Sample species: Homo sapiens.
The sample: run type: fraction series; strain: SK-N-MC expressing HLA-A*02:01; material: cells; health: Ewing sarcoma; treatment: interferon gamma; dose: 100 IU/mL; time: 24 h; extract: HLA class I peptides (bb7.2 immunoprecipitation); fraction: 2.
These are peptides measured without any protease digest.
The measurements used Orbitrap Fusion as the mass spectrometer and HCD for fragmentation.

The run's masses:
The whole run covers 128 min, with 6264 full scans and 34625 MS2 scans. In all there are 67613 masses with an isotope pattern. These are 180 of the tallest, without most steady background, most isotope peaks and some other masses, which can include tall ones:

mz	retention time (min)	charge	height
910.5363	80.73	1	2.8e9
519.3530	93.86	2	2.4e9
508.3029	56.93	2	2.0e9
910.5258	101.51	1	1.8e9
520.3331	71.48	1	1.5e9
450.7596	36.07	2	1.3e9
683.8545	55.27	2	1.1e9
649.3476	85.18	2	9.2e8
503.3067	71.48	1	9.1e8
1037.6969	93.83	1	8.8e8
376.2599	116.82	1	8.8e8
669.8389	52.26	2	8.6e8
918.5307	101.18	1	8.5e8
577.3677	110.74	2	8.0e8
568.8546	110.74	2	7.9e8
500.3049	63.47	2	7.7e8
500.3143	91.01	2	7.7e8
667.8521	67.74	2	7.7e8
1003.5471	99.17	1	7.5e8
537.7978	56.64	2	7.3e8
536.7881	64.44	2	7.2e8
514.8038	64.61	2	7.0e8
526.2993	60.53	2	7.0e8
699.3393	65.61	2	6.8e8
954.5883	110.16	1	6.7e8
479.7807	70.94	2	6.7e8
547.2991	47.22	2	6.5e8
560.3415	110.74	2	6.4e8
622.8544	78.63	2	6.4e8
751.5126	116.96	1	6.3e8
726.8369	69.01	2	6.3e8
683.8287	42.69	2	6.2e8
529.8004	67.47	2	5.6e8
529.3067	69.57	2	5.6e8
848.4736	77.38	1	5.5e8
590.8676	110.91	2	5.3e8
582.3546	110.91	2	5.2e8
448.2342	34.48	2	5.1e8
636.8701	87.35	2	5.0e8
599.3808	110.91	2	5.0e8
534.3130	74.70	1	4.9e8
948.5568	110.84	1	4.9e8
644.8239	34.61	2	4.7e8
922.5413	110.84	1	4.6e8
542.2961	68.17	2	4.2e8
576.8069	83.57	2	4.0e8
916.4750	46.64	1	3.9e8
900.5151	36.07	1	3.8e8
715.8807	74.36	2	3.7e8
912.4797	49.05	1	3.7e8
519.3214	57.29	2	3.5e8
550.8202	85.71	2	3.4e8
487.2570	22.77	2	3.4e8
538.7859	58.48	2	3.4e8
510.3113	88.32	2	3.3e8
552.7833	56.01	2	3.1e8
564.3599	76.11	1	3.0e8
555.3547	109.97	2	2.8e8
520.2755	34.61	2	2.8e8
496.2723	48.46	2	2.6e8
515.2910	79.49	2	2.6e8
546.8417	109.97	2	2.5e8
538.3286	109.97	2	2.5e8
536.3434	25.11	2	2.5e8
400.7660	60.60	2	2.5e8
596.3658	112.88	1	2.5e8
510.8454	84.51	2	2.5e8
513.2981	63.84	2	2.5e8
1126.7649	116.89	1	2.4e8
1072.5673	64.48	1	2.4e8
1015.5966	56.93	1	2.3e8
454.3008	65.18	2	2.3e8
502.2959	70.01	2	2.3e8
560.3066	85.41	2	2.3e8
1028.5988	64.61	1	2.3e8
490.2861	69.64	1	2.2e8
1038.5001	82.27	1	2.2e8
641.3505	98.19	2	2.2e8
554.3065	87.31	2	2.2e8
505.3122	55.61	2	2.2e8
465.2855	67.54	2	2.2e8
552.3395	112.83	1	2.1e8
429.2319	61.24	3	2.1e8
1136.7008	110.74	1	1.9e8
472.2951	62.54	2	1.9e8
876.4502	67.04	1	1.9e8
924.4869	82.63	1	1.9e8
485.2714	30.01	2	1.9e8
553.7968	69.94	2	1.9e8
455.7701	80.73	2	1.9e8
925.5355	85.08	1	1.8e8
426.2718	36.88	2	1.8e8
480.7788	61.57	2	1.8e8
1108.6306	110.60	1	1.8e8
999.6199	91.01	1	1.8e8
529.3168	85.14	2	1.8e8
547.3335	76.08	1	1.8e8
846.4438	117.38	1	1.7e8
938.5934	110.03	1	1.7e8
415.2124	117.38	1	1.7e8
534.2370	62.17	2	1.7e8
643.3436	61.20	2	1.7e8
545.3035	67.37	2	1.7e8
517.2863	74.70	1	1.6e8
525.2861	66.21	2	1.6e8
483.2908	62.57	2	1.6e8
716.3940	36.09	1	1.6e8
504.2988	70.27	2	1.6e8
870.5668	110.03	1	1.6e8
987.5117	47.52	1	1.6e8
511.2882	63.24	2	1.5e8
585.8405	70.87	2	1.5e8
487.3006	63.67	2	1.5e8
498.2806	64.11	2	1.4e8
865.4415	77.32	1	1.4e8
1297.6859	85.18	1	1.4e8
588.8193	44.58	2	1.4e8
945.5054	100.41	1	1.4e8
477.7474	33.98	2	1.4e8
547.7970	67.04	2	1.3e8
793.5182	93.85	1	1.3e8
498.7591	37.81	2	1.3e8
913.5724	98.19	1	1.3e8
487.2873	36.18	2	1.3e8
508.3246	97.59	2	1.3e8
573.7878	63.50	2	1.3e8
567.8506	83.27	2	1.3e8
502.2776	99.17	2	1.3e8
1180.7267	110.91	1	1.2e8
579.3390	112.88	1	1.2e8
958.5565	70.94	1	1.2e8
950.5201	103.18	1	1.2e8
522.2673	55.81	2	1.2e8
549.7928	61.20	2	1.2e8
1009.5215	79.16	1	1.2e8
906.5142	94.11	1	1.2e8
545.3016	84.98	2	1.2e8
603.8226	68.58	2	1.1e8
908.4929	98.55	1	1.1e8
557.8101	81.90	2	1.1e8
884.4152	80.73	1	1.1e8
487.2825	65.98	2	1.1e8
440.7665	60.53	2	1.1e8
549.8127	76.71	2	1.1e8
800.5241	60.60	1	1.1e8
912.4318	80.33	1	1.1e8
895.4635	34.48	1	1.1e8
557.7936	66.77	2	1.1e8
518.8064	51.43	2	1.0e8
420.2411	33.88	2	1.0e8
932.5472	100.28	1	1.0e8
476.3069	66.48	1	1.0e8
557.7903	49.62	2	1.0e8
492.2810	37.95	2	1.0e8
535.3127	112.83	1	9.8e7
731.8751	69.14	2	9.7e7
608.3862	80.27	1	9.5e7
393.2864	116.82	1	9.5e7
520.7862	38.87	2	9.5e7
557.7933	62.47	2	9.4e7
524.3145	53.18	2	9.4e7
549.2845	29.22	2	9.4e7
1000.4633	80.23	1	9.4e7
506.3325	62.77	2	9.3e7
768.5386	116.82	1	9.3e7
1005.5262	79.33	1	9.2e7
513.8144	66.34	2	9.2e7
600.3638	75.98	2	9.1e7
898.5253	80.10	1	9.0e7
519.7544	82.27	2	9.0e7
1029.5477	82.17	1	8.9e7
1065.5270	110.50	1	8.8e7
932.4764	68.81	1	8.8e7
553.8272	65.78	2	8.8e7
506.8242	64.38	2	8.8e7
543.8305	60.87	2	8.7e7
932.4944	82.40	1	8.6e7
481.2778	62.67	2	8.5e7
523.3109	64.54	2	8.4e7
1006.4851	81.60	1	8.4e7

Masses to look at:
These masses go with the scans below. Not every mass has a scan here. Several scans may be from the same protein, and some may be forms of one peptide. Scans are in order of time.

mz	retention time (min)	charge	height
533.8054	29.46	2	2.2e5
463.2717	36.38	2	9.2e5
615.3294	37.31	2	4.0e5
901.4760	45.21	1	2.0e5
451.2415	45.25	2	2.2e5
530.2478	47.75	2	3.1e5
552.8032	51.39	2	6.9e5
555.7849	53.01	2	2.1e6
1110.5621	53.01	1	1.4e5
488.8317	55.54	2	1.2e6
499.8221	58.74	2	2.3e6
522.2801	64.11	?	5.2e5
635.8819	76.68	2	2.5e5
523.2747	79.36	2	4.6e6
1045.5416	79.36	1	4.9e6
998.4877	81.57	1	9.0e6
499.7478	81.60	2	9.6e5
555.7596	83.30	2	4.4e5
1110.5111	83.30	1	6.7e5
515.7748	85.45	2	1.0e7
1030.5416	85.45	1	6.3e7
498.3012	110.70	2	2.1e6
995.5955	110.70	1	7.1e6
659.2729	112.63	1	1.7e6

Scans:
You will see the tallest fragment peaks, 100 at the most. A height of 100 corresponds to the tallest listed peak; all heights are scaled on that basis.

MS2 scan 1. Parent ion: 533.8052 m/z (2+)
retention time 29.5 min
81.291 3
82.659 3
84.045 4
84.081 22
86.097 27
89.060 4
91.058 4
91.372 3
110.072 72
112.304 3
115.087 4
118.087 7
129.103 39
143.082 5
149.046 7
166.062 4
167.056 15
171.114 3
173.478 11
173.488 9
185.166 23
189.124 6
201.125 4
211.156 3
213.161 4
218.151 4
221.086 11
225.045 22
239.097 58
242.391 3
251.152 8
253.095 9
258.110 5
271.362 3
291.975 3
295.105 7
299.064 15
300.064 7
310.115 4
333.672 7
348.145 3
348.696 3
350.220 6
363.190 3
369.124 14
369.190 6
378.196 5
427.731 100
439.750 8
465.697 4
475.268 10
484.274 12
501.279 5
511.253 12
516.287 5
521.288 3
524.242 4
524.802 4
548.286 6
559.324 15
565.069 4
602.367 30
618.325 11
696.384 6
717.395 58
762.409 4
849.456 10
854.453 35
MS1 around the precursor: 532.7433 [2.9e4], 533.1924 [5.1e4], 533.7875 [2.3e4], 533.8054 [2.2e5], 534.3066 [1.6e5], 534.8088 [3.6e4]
Call: VLHDGRTVAV
Reliability: 0.95
From: AarF domain-containing protein kinase 1 (ADCK1, Q86TW2)
Ions assigned:
- y1 +V, 118.087
- y2 +A, 189.124
- y6, 602.367
- y7 +D, 717.395
- y8 +H, 854.453
- y8^2, 427.731
- y9^2 +L, 484.274
- b2 +VL, 213.161
- b3 +H, 350.220
- b8^2, 439.750
- b9^2 +A, 475.268
- y2-H2O, 171.114
- a2, 185.166
- prec-H2O^2, 524.802
- TV internal, 201.125
- LH internal, 251.152
- HD internal, 253.095
- HDG internal, 310.115
- immonium L/I, 86.097
- immonium H, 110.072

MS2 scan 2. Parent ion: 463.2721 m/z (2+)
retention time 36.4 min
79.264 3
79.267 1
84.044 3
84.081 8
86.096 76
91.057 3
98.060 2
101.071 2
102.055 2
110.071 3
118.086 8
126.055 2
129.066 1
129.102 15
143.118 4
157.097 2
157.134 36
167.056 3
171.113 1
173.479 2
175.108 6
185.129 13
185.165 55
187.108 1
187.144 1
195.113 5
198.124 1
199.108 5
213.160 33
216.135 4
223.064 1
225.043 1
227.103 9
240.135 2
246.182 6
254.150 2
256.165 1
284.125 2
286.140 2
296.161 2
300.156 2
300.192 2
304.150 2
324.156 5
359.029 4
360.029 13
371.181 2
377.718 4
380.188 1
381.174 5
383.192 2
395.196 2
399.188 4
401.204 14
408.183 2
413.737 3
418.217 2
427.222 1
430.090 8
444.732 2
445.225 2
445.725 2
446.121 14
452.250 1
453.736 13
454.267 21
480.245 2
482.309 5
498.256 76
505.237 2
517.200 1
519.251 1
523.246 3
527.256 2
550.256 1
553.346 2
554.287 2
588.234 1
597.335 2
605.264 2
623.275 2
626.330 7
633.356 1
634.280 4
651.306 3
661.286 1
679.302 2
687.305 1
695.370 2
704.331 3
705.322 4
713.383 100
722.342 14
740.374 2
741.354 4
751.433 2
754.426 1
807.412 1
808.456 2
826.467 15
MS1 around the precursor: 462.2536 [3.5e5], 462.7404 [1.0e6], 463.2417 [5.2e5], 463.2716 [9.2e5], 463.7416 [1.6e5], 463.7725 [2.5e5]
Call: VLSKPPEGV
Reliability: 0.99
From: A-kinase anchor protein 12 (AKAP12, Q02952)
Ions assigned:
- y1 +V, 118.086
- y2 +G, 175.108
- y3 +E, 304.150
- y4 +P, 401.204
- y5 +P, 498.256
- y7 +SK, 713.383
- y8 +L, 826.467
- y8^2, 413.737
- b2 +VL, 213.160
- b3 +S, 300.192
- b7, 751.433
- b8 +G, 808.456
- y2-H2O, 157.097
- y3-H2O, 286.140
- y4-H2O, 383.192
- y5-H2O, 480.245
- y7-H2O, 695.370
- a2, 185.165
- prec-H2O^2, 454.267
- PP internal, 195.113
- SK-H2O internal, 198.124
- PE-CO internal, 199.108
- SK internal, 216.135
- PE internal, 227.103
- PEG internal, 284.125
- PPE internal, 324.156
- KPPE internal, 452.250
- immonium E-H2O, 84.044
- immonium K-NH3, 84.081
- immonium L/I, 86.096
- immonium E, 102.055

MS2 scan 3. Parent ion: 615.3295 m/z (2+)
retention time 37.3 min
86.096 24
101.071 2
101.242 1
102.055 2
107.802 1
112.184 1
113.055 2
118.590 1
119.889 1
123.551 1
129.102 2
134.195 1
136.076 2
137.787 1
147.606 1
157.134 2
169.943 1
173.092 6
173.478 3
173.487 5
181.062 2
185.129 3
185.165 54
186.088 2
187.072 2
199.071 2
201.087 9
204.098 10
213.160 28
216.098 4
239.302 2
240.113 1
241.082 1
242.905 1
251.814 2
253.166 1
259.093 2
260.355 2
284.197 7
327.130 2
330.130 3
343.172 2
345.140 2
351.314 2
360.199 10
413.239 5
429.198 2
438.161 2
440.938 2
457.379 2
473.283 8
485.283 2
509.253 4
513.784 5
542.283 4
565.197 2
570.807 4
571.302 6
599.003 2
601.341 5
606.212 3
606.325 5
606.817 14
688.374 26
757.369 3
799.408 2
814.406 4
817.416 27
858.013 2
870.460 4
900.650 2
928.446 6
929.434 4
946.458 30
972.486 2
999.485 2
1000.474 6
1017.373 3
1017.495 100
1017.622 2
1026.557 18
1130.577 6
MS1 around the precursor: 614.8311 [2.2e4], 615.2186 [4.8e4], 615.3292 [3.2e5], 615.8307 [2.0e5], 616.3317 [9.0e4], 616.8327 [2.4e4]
Call: VIAEESQLRNA
Reliability: 0.99
From: DNA helicase B (HELB, Q8NG08)
Ions assigned:
- y2 +NA, 204.098
- y3 +R, 360.199
- y4 +L, 473.283
- y5 +Q, 601.341
- y6 +S, 688.374
- y7 +E, 817.416
- y8 +E, 946.458
- y9 +A, 1017.495
- y9^2, 509.253
- y10 +I, 1130.577
- b2 +VI, 213.160
- b3 +A, 284.197
- b4 +E, 413.239
- b5 +E, 542.283
- b7 +SQ, 757.369
- b8 +L, 870.460
- b9 +R, 1026.557
- b9^2, 513.784
- b10^2 +N, 570.807
- y2-H2O, 186.088
- y2-NH3, 187.072
- y3-NH3, 343.172
- y7-H2O, 799.408
- y8-H2O, 928.446
- y8-NH3, 929.434
- y9-H2O, 999.485
- y9-NH3, 1000.474
- a2, 185.165
- prec-H2O^2, 606.325
- prec-NH3^2, 606.817
- IA-CO internal, 157.134
- AE-CO internal, 173.092
- IA internal, 185.129
- AE internal, 201.087
- SQ internal, 216.098
- EE-H2O internal, 241.082
- EE internal, 259.093
- ESQ-H2O internal, 327.130
- AEE internal, 330.130
- ESQ internal, 345.140
- SQLR internal, 485.283
- immonium L/I, 86.096
- immonium Q, 101.071
- immonium E, 102.055

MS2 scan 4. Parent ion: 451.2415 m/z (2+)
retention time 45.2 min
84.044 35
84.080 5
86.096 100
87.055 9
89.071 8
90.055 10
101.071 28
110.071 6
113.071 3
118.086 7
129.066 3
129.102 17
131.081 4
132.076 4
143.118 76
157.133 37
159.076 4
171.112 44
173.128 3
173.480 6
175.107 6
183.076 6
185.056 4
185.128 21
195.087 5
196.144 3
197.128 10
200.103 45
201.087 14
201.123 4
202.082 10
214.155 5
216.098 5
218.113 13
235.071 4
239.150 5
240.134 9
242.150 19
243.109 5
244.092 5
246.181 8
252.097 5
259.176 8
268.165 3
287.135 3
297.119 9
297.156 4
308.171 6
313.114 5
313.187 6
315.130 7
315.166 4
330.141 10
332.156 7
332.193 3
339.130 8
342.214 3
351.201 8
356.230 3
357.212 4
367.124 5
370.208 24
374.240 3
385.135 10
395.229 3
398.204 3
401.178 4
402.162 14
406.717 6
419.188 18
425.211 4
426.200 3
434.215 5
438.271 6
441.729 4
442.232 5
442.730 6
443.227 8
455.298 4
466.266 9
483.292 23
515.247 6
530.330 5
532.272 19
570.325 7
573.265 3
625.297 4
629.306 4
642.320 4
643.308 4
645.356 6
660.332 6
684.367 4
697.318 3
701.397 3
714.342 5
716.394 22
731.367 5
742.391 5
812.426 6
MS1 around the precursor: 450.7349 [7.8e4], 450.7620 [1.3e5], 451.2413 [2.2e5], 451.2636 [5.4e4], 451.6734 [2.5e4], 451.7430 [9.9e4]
Call: GLAQISNQA
Reliability: 0.99
From: KAT8 regulatory NSL complex subunit 3 (KANSL3, Q9P2N6)
Ions assigned:
- y1 +A, 90.055
- y2 +Q, 218.113
- y3 +N, 332.156
- y4 +S, 419.188
- y5 +I, 532.272
- y6 +Q, 660.332
- y7 +A, 731.367
- b2 +GL, 171.112
- b3 +A, 242.150
- b4 +Q, 370.208
- b5 +I, 483.292
- b6 +S, 570.325
- b7 +N, 684.367
- b8 +Q, 812.426
- y2-H2O, 200.103
- y2-NH3, 201.087
- y3-NH3, 315.130
- y4-H2O, 401.178
- y4-NH3, 402.162
- y5-NH3, 515.247
- y6-H2O, 642.320
- y6-NH3, 643.308
- y7-NH3, 714.342
- b5-NH3, 466.266
- a2, 143.118
- a3, 214.155
- a4, 342.214
- a5, 455.298
- prec-H2O^2, 442.232
- prec-NH3^2, 442.730
- IS-CO internal, 173.128
- IS internal, 201.123
- SN internal, 202.082
- NQ internal, 243.109
- ISN-H2O internal, 297.156
- LAQ internal, 313.187
- ISN internal, 315.166
- SNQ internal, 330.141
- QISN internal, 443.227
- immonium Q-NH3, 84.044
- immonium L/I, 86.096
- immonium N, 87.055
- immonium Q, 101.071
Probably co-isolated: ALADGVQKV, 2+, precursor 450.76. Ions: y1 118.086, b2 185.128, y2 246.181, y3 374.240, y5 530.330, y6 645.356, y7 716.394

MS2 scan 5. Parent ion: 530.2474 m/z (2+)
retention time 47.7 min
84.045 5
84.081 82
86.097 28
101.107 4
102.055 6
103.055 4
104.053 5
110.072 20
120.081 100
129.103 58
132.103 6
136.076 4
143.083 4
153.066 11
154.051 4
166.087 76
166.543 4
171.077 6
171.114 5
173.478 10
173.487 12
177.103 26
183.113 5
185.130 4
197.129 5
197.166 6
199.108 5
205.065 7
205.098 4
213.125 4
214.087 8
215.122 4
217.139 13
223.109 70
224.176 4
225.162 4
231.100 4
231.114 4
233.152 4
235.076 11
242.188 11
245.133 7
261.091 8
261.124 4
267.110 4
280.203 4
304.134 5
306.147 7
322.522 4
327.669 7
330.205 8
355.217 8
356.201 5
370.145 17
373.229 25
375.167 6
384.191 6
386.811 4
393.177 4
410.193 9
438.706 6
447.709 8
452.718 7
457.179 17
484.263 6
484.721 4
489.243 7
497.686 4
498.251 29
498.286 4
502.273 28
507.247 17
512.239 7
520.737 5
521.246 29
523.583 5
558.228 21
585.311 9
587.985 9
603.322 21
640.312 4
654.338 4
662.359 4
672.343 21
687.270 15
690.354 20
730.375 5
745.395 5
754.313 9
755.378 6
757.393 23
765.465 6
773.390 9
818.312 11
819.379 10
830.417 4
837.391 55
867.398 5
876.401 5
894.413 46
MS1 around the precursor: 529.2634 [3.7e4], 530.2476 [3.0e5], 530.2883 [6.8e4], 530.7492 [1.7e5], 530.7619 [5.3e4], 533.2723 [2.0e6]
Call: KLMETSM(+15.99)GF
Reliability: 0.99
From: MAX gene-associated protein (MGA, Q8IWI9)
Ions assigned:
- y1 +F, 166.087
- y2 +G, 223.109
- y3 +M(+15.99), 370.145
- y4 +S, 457.179
- y5 +T, 558.228
- y6 +E, 687.270
- y7 +M, 818.312
- b2 +KL, 242.188
- b3 +M, 373.229
- b4 +E, 502.273
- b5 +T, 603.322
- b6 +S, 690.354
- b7 +M(+15.99), 837.391
- b8 +G, 894.413
- b8^2, 447.709
- y2-H2O, 205.098
- y3-CH4SO, 306.147
- y4-CH4SO, 393.177
- y7-CH4SO, 754.313
- y8-CH4SO, 867.398
- b2-H2O, 224.176
- b2-NH3, 225.162
- b3-H2O, 355.217
- b3-NH3, 356.201
- b4-H2O, 484.263
- b5-H2O, 585.311
- b6-H2O, 672.343
- b7-CH4SO, 773.390
- b7-H2O, 819.379
- b7-H2O^2, 410.193
- b8-CH4SO, 830.417
- b8-H2O, 876.401
- b8-H2O^2, 438.706
- a1, 101.107
- a6, 662.359
- prec-CH4SO^2, 498.251
- prec-H2O^2, 521.246
- M(+15.99)G internal, 205.065
- LM-CO internal, 217.139
- ET internal, 231.100
- SM(+15.99) internal, 235.076
- LM internal, 245.133
- ME internal, 261.091
- immonium E-H2O, 84.045
- immonium K-NH3, 84.081
- immonium L/I, 86.097
- immonium E, 102.055
- immonium M, 104.053
- immonium F, 120.081

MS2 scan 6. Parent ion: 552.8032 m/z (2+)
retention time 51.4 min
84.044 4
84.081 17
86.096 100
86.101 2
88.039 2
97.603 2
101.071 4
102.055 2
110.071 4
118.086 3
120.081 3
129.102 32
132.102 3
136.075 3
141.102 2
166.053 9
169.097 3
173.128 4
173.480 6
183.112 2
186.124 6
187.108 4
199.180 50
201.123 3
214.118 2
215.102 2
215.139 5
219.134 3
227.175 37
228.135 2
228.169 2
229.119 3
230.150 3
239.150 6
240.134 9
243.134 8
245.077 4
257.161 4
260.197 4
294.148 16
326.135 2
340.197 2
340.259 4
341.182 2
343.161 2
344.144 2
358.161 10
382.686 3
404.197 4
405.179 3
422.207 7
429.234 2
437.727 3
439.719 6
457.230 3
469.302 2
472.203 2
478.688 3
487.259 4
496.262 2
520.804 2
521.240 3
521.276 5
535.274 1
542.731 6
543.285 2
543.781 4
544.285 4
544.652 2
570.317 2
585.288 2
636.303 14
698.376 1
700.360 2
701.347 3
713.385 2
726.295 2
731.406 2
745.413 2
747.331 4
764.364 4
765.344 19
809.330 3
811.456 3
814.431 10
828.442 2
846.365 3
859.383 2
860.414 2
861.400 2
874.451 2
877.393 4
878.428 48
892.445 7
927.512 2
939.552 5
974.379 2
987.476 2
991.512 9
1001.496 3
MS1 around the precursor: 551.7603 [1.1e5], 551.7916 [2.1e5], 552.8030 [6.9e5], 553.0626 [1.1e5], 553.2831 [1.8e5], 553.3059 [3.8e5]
Call: ILLEDVQKM(+15.99)
Reliability: 0.99
From: Unconventional myosin-Va (MYO5A, Q9Y4I1)
Ions assigned:
- y1 +M(+15.99), 166.053
- y2 +K, 294.148
- y3 +Q, 422.207
- y4 +V, 521.276
- y5 +D, 636.303
- y6 +E, 765.344
- y7 +L, 878.428
- y7^2, 439.719
- y8 +L, 991.512
- y8^2, 496.262
- b2 +IL, 227.175
- b3 +L, 340.259
- b4 +E, 469.302
- b7 +DVQ, 811.456
- b8 +K, 939.552
- y2-CH4SO, 230.150
- y3-H2O, 404.197
- y3-NH3, 405.179
- y6-CH4SO, 701.347
- y6-H2O, 747.331
- y7-CH4SO, 814.431
- y7-H2O, 860.414
- y7-NH3, 861.400
- y8-CH4SO, 927.512
- y8-H2O^2, 487.259
- a2, 199.180
- prec-CH4SO^2, 520.804
- prec-NH3^2, 544.285
- DV-CO internal, 187.108
- DV internal, 215.102
- LE-CO internal, 215.139
- VQ internal, 228.135
- LE internal, 243.134
- ED internal, 245.077
- QK internal, 257.161
- EDV-H2O internal, 326.135
- DVQ internal, 343.161
- EDV internal, 344.144
- LED internal, 358.161
- LEDV internal, 457.230
- EDVQ internal, 472.203
- immonium E-H2O, 84.044
- immonium K-NH3, 84.081
- immonium L/I, 86.096
- immonium D, 88.039
- immonium Q, 101.071
- immonium E, 102.055

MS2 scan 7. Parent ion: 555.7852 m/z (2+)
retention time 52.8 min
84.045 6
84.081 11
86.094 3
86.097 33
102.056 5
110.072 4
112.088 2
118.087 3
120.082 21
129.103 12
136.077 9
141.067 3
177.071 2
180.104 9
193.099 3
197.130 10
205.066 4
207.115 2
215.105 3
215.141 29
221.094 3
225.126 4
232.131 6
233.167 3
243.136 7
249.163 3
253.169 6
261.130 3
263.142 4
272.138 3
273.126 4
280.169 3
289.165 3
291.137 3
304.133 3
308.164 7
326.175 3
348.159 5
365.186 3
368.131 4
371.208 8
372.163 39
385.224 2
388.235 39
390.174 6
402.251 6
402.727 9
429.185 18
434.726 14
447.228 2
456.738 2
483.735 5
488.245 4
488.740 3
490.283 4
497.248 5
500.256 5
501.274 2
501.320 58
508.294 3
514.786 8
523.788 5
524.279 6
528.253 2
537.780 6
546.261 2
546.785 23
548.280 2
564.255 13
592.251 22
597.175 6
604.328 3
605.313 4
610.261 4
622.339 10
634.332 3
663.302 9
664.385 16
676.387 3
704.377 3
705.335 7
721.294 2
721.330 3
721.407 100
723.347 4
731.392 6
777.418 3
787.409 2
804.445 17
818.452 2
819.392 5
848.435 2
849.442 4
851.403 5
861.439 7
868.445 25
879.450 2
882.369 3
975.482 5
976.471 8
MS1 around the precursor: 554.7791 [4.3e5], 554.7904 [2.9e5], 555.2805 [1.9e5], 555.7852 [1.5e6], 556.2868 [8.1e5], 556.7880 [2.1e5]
Call: ELM(+15.99)GYIRNV
Reliability: 0.99
From: Focadhesin (FOCAD, Q5VW36)
Ions assigned:
- y1 +V, 118.087
- y2 +N, 232.131
- y3 +R, 388.235
- y4 +I, 501.320
- y5 +Y, 664.385
- y6 +G, 721.407
- y7 +M(+15.99), 868.445
- y7^2, 434.726
- b2 +EL, 243.136
- b3 +M(+15.99), 390.174
- b5 +GY, 610.261
- b6 +I, 723.347
- b7 +R, 879.450
- b8^2 +N, 497.248
- y2-NH3, 215.105
- y3-NH3, 371.208
- y6-NH3, 704.377
- y7-CH4SO, 804.445
- y7-CH4SO^2, 402.727
- b2-H2O, 225.126
- b3-CH4SO, 326.175
- b3-H2O, 372.163
- b4-H2O, 429.185
- b5-CH4SO, 546.261
- b5-H2O, 592.251
- b6-H2O, 705.335
- b7-H2O, 861.439
- b8-H2O, 975.482
- b8-NH3, 976.471
- b8-H2O^2, 488.245
- b8-NH3^2, 488.740
- a1, 102.056
- a2, 215.141
- prec-CH4SO^2, 523.788
- prec-H2O^2, 546.785
- M(+15.99)G-CO internal, 177.071
- GY-CO internal, 193.099
- M(+15.99)G internal, 205.066
- GY internal, 221.094
- LM(+15.99) internal, 261.130
- M(+15.99)GY internal, 368.131
- GYIR internal, 490.283
- immonium E-H2O, 84.045
- immonium L/I, 86.097
- immonium R-NH3, 112.088
- immonium Y, 136.077

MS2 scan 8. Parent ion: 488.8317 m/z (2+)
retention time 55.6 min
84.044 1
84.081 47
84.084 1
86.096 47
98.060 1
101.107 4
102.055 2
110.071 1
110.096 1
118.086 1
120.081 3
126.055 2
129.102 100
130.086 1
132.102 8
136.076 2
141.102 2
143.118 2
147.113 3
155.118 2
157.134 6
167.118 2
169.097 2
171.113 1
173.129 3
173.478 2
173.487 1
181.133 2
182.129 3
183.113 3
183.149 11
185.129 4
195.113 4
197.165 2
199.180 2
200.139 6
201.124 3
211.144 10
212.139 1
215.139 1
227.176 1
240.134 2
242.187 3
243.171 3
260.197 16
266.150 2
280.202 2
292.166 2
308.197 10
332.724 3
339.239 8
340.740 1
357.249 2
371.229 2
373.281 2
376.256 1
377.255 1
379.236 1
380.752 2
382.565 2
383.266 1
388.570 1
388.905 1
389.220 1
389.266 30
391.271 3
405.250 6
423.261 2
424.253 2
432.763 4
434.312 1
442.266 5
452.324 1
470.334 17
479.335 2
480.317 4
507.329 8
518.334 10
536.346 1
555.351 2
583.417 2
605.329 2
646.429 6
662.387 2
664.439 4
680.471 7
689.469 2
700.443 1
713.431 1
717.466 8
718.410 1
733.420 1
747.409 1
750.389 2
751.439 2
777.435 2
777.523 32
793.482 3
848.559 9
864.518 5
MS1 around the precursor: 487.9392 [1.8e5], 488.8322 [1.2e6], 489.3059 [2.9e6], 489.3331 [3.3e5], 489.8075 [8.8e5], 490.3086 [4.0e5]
Call: KAPPIPLKL
Reliability: 0.99
From: MAX gene-associated protein (MGA, Q8IWI9)
Ions assigned:
- y1 +L, 132.102
- y2 +K, 260.197
- y3 +L, 373.281
- y4 +P, 470.334
- y5 +I, 583.417
- y6 +P, 680.471
- y6^2, 340.740
- y7 +P, 777.523
- y7^2, 389.266
- y8 +A, 848.559
- b2 +KA, 200.139
- b5 +PPI, 507.329
- b7 +PL, 717.466
- y2-H2O, 242.187
- y2-NH3, 243.171
- y4-H2O, 452.324
- y7-NH3^2, 380.752
- b2-H2O, 182.129
- b2-NH3, 183.113
- b7-NH3, 700.443
- a1, 101.107
- a5, 479.335
- a7, 689.469
- prec-NH3^2, 480.317
- APP internal, 266.150
- PPI internal, 308.197
- PLK internal, 339.239
- APPI internal, 379.236
- PPIP internal, 405.250
- PPIPL internal, 518.334
- PPIPLK internal, 646.429
- immonium K-NH3, 84.081
- immonium L/I, 86.096

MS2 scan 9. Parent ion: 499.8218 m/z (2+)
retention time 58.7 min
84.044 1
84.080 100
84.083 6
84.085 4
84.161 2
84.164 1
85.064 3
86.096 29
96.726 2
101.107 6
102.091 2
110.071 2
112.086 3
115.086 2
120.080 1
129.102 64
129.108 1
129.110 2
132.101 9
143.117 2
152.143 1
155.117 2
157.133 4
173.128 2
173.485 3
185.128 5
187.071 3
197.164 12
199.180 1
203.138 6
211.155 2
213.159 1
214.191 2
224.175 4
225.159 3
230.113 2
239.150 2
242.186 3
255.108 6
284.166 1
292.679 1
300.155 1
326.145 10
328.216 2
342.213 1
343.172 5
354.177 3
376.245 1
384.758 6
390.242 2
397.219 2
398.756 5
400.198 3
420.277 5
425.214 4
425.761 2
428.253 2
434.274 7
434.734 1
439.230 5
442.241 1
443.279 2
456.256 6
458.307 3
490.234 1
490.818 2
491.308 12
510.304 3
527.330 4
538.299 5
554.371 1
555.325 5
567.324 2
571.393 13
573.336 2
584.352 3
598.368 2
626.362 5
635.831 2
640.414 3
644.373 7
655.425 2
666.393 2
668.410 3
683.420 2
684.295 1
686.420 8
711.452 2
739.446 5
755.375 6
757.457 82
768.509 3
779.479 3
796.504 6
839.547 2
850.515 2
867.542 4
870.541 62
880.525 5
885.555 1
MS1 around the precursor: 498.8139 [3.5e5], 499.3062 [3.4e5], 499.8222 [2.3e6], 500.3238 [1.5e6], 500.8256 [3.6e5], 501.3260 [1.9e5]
Call: KLADRVLAL
Reliability: 0.99
From: AarF domain-containing protein kinase 1 (ADCK1, Q86TW2)
Ions assigned:
- y1 +L, 132.101
- y2 +A, 203.138
- y5 +RVL, 571.393
- y6 +D, 686.420
- y7 +A, 757.457
- y8 +L, 870.541
- b2 +KL, 242.186
- b4 +AD, 428.253
- b5 +R, 584.352
- b5^2, 292.679
- b6 +V, 683.420
- b6^2, 342.213
- b7 +L, 796.504
- b7^2, 398.756
- b8 +A, 867.542
- b8^2, 434.274
- y2-H2O, 185.128
- y5-NH3, 554.371
- y6-H2O, 668.410
- y7-H2O, 739.446
- b2-H2O, 224.175
- b2-NH3, 225.159
- b5-NH3, 567.324
- b5-NH3^2, 284.166
- b6-NH3, 666.393
- b7-NH3, 779.479
- b7-NH3^2, 390.242
- b8-NH3, 850.515
- b8-NH3^2, 425.761
- a1, 101.107
- a2, 214.191
- a6, 655.425
- a7, 768.509
- a8, 839.547
- prec-H2O^2, 490.818
- prec-NH3^2, 491.308
- AD internal, 187.071
- VL internal, 213.159
- LAD internal, 300.155
- ADR internal, 343.172
- ADRV internal, 442.241
- LADR internal, 456.256
- immonium K-NH3, 84.080
- immonium L/I, 86.096
- immonium R-NH3, 112.086

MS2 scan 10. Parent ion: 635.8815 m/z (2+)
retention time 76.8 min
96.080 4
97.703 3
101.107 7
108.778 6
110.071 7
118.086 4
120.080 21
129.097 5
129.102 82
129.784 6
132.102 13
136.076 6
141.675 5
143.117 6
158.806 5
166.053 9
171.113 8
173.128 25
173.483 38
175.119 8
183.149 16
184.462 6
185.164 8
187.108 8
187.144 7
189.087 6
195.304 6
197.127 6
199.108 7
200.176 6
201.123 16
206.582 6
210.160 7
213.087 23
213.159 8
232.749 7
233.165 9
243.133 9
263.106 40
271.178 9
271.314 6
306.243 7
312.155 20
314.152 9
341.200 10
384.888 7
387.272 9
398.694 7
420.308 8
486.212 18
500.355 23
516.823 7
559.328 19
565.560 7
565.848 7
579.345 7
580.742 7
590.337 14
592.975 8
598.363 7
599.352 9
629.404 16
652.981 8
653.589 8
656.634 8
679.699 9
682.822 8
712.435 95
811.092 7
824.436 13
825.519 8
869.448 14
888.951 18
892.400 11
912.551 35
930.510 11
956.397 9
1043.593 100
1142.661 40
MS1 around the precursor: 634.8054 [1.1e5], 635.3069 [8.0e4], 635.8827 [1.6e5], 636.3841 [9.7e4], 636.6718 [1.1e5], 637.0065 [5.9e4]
Call: KVMSIPDVIRL
Reliability: 0.99
From: cAMP-dependent protein kinase catalytic subunit PRKX (PRKX, P51817)
Ions assigned:
- y1 +L, 132.102
- y4 +VIR, 500.355
- y6 +PD, 712.435
- y7 +I, 825.519
- y8 +S, 912.551
- y9 +M, 1043.593
- y10 +V, 1142.661
- b5, 559.328
- y2-NH3, 271.178
- b2-H2O, 210.160
- b3-H2O, 341.200
- a1, 101.107
- a2, 200.176
- PDV internal, 312.155

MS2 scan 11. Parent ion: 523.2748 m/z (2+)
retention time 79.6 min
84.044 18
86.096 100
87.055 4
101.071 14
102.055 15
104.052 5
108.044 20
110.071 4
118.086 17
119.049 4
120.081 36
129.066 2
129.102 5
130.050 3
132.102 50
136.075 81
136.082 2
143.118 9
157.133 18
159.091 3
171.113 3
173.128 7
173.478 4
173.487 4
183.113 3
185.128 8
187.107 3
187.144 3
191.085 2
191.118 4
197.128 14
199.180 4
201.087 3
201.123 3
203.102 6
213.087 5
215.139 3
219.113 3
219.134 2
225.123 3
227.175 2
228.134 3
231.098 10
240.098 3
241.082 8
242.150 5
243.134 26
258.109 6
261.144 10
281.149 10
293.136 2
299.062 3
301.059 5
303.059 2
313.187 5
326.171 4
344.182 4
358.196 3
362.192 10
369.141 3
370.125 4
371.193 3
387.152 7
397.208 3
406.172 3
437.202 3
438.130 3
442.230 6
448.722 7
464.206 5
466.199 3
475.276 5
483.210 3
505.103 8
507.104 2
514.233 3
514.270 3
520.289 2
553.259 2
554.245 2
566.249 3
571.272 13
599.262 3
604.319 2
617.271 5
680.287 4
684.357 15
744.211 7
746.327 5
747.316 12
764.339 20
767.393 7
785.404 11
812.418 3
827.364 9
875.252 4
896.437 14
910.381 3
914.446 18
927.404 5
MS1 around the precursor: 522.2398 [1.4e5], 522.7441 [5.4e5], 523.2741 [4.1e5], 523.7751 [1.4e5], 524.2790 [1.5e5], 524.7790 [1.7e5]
Call: ALQEELTEL
Reliability: 0.99
From: Centrosomal protein of 152 kDa (CEP152, O94986)
Ions assigned:
- y1 +L, 132.102
- y2 +E, 261.144
- y3 +T, 362.192
- y4 +L, 475.276
- y5 +E, 604.319
- b2 +AL, 185.128
- b3 +Q, 313.187
- b4 +E, 442.230
- b5 +E, 571.272
- b6 +L, 684.357
- b7 +T, 785.404
- b8 +E, 914.446
- y2-H2O, 243.134
- y3-H2O, 344.182
- b5-H2O, 553.259
- b5-NH3, 554.245
- b7-H2O, 767.393
- b8-H2O, 896.437
- a2, 157.133
- prec-H2O^2, 514.270
- QEE-H2O internal, 369.141
- LQE internal, 371.193
- QEE internal, 387.152
- immonium E-H2O, 84.044
- immonium L/I, 86.096
- immonium Q, 101.071
- immonium E, 102.055

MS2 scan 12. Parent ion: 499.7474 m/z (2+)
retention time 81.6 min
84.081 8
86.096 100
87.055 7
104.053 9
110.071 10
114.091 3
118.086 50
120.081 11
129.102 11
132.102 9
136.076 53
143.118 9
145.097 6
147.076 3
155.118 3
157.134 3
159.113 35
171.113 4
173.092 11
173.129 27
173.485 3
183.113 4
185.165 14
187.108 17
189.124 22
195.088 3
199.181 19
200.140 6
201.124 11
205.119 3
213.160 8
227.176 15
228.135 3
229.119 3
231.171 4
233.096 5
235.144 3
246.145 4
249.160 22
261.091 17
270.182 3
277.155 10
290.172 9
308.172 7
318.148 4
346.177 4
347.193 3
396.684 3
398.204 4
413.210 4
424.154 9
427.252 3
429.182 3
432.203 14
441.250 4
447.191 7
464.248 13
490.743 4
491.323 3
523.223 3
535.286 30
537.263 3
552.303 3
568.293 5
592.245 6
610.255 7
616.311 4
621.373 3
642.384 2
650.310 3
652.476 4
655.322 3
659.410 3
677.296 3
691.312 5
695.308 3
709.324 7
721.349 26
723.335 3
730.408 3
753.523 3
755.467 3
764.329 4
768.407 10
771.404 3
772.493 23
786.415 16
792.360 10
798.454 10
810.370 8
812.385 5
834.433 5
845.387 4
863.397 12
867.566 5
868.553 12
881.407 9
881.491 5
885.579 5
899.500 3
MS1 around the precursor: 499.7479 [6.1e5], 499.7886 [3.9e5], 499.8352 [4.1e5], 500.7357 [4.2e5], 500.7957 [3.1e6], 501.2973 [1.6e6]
Call: SVMEYVTAV
Reliability: 0.99
From: KAT8 regulatory NSL complex subunit 3 (KANSL3, Q9P2N6)
Ions assigned:
- y1 +V, 118.086
- y2 +A, 189.124
- y3 +T, 290.172
- y5 +YV, 552.303
- y7 +ME, 812.385
- b2 +SV, 187.108
- b3 +M, 318.148
- b4 +E, 447.191
- b5 +Y, 610.255
- b6 +V, 709.324
- b7 +T, 810.370
- b8 +A, 881.407
- y2-H2O, 171.113
- b4-H2O, 429.182
- b5-H2O, 592.245
- b6-H2O, 691.312
- b7-H2O, 792.360
- b8-H2O, 863.397
- a2, 159.113
- prec-H2O^2, 490.743
- MEY internal, 424.154
- VMEY internal, 523.223
- immonium M, 104.053
- immonium Y, 136.076
Probably co-isolated: ILLKALTNL, 2+, precursor 499.83. Ions: y1 132.102, b2 227.176, y2 246.145, y3 347.193, b6 652.476, y6 659.410, b7 753.523, y7 772.493, b8 867.566, y8 885.579

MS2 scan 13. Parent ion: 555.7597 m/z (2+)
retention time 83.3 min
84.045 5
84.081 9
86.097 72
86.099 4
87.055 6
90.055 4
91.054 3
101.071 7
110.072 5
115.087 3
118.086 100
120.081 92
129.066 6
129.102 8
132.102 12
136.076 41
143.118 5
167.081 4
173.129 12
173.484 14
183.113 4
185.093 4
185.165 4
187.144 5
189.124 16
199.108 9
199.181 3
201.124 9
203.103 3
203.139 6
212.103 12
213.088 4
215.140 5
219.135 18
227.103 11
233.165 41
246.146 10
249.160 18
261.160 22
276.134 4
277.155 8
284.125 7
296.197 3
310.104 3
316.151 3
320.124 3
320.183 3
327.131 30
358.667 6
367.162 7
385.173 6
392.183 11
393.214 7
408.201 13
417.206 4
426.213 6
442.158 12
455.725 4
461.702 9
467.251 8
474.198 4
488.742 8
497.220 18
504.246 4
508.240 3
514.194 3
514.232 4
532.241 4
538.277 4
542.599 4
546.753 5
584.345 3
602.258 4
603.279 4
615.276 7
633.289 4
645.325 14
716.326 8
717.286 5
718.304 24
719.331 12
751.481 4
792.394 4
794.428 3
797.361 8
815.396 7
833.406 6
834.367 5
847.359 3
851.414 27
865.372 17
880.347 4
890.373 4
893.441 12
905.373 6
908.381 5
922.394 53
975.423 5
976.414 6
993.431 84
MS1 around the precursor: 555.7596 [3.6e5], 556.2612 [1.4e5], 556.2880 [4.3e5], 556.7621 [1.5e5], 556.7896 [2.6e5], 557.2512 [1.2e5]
Call: YLDPNDFGAV
Reliability: 0.99
From: AarF domain-containing protein kinase 1 (ADCK1, Q86TW2)
Ions assigned:
- y1 +V, 118.086
- y2 +A, 189.124
- y3 +G, 246.146
- y4 +F, 393.214
- y5 +D, 508.240
- y7 +PN, 719.331
- y8 +D, 834.367
- b2 +YL, 277.155
- b3 +D, 392.183
- b5 +PN, 603.279
- b6 +D, 718.304
- b7 +F, 865.372
- b8 +G, 922.394
- b9 +A, 993.431
- b7-H2O, 847.359
- b8-NH3, 905.373
- b9-H2O, 975.423
- b9-NH3, 976.414
- a2, 249.160
- prec-H2O^2, 546.753
- GA-CO internal, 101.071
- GA internal, 129.066
- DP-CO internal, 185.093
- PN internal, 212.103
- DP internal, 213.088
- FGA internal, 276.134
- DFG internal, 320.124
- DPN internal, 327.131
- DPND internal, 442.158
- PNDF internal, 474.198
- PNDFGA internal, 602.258
- immonium L/I, 86.097
- immonium N, 87.055
- immonium F, 120.081
- immonium Y, 136.076
Probably co-isolated: FIPEGTFTTV, 2+, precursor 556.29. Ions: y2 219.135, b2 261.160, y3 320.183, y4 467.251, b6 645.325, b7 792.394, y8 851.414, b8 893.441

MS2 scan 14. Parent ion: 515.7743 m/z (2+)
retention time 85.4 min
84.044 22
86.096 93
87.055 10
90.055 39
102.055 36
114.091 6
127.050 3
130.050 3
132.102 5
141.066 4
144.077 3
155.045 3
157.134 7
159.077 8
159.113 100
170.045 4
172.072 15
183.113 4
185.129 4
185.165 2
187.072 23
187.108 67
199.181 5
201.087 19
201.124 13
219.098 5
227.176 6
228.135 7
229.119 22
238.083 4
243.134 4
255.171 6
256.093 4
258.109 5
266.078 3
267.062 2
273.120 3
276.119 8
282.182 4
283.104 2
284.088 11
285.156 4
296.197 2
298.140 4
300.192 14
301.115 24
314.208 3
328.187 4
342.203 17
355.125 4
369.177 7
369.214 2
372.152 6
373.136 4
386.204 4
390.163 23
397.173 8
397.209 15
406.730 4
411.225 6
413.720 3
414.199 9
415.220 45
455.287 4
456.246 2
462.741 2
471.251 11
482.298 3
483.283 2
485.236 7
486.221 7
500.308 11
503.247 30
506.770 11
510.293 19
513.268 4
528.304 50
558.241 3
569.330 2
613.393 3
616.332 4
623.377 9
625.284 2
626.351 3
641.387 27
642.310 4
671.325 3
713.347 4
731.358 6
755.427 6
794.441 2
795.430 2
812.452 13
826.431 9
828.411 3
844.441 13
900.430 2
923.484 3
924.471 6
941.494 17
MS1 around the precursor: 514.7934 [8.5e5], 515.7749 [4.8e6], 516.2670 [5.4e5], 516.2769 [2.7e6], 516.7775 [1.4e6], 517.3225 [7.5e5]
Call: SVIDIINGEA
Reliability: 0.99
From: COP9 signalosome complex subunit 6 (COPS6, Q7L5N1)
Ions assigned:
- y1 +A, 90.055
- y2 +E, 219.098
- y3 +G, 276.119
- y4 +N, 390.163
- y5 +I, 503.247
- y6 +I, 616.332
- y7 +D, 731.358
- y8 +I, 844.441
- b2 +SV, 187.108
- b3 +I, 300.192
- b4 +D, 415.220
- b5 +I, 528.304
- b6 +I, 641.387
- b7 +N, 755.427
- b8 +G, 812.452
- b9 +E, 941.494
- y2-H2O, 201.087
- y3-H2O, 258.109
- y4-H2O, 372.152
- y4-NH3, 373.136
- y5-H2O, 485.236
- y5-NH3, 486.221
- y7-H2O, 713.347
- y8-H2O, 826.431
- b3-H2O, 282.182
- b4-H2O, 397.209
- b5-H2O, 510.293
- b6-H2O, 623.377
- b8-H2O, 794.441
- b8-NH3, 795.430
- b9-H2O, 923.484
- b9-NH3, 924.471
- a2, 159.113
- a5, 500.308
- a6, 613.393
- prec-H2O^2, 506.770
- NG-CO internal, 144.077
- GE-CO internal, 159.077
- NG internal, 172.072
- GE internal, 187.072
- II-CO internal, 199.181
- ID-CO internal, 201.124
- II internal, 227.176
- IN internal, 228.135
- ID internal, 229.119
- NGE-H2O internal, 283.104
- ING internal, 285.156
- NGE internal, 301.115
- VID internal, 328.187
- IDI internal, 342.203
- INGE internal, 414.199
- IDII internal, 455.287
- DIIN internal, 456.246
- immonium E-H2O, 84.044
- immonium L/I, 86.096
- immonium N, 87.055
- immonium E, 102.055

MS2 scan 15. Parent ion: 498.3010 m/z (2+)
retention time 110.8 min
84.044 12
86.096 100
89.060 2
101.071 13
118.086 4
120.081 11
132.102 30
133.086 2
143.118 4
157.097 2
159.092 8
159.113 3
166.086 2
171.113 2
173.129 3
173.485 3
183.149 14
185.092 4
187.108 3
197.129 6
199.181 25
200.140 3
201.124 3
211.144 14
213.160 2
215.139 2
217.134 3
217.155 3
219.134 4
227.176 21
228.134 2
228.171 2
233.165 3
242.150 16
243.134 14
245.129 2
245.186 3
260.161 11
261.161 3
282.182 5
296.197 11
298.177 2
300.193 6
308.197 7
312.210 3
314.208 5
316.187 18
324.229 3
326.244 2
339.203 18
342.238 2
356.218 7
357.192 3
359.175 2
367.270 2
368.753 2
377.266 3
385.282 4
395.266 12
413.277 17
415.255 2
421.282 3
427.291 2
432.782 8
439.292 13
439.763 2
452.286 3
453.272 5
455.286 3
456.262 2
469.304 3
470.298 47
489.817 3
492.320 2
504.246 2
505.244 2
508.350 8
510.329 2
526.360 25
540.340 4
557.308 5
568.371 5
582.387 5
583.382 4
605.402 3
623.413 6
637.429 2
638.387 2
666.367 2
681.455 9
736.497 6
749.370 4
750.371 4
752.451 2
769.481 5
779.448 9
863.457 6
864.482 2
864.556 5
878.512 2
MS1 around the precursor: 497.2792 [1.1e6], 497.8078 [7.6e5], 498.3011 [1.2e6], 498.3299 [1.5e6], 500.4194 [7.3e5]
Call: GLWVTPPLI
Reliability: 0.99
From: Focadhesin (FOCAD, Q5VW36)
Ions assigned:
- y1 +I, 132.102
- y2 +L, 245.186
- y3 +P, 342.238
- y4 +P, 439.292
- y5 +T, 540.340
- b2 +GL, 171.113
- b3 +W, 357.192
- b4 +V, 456.262
- b5 +T, 557.308
- y3-H2O, 324.229
- y4-H2O, 421.282
- a2, 143.118
- VTP internal, 298.177
- PPL internal, 308.197
- immonium L/I, 86.096
- immonium W, 159.092
Probably co-isolated: ILSVIPLQL, 2+, precursor 498.33. Ions: b2 227.176, y2 260.161, b3 314.208, b4 413.277, y4 470.298, b5 526.360, y5 583.382, b6 623.413, b7 736.497, y7 769.481, b8 864.556

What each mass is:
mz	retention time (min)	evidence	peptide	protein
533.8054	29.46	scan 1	VLHDGRTVAV	ADCK1
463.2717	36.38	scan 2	VLSKPPEGV	AKAP12
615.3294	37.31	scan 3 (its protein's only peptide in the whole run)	VIAEESQLRNA	HELB (rests on one peptide)
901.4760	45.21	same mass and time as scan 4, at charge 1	GLAQISNQA	KANSL3
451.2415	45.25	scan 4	GLAQISNQA	KANSL3
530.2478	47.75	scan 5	KLMETSM(+15.99)GF	MGA
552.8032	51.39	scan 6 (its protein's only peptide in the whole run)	ILLEDVQKM(+15.99)	MYO5A (rests on one peptide)
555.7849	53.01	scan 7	ELM(+15.99)GYIRNV	FOCAD
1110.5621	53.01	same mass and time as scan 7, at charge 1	ELM(+15.99)GYIRNV	FOCAD
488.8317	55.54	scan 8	KAPPIPLKL	MGA
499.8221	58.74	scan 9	KLADRVLAL	ADCK1
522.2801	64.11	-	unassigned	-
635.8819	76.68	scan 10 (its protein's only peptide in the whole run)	KVMSIPDVIRL	PRKX (rests on one peptide)
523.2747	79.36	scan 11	ALQEELTEL	CEP152
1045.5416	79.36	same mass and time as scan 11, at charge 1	ALQEELTEL	CEP152
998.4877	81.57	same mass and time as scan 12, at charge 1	SVMEYVTAV	KANSL3
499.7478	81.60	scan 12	SVMEYVTAV	KANSL3
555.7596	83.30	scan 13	YLDPNDFGAV	ADCK1
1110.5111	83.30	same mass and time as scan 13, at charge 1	YLDPNDFGAV	ADCK1
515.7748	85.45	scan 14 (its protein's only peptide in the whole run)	SVIDIINGEA	COPS6 (rests on one peptide)
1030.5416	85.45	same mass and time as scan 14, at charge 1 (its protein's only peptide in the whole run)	SVIDIINGEA	COPS6 (rests on one peptide)
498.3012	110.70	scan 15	GLWVTPPLI	FOCAD
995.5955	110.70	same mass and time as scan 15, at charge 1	GLWVTPPLI	FOCAD
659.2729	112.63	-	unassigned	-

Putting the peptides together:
- Scans 1, 9 and 13: 3 peptides of AarF domain-containing protein kinase 1 (ADCK1, Q86TW2). These scans cover residues 28-37, 173-182 and 513-521 of its 530 residues.
- Scans 4 and 12: 2 peptides of KAT8 regulatory NSL complex subunit 3 (KANSL3, Q9P2N6). These scans cover residues 364-372 and 844-852 of its 904 residues.
- Scans 5 and 8: 2 peptides of MAX gene-associated protein (MGA, Q8IWI9). These scans cover residues 836-844 and 2397-2405 of its 3065 residues.
- Scans 7 and 15: 2 peptides of Focadhesin (FOCAD, Q5VW36). These scans cover residues 1447-1455 and 1646-1654 of its 1801 residues.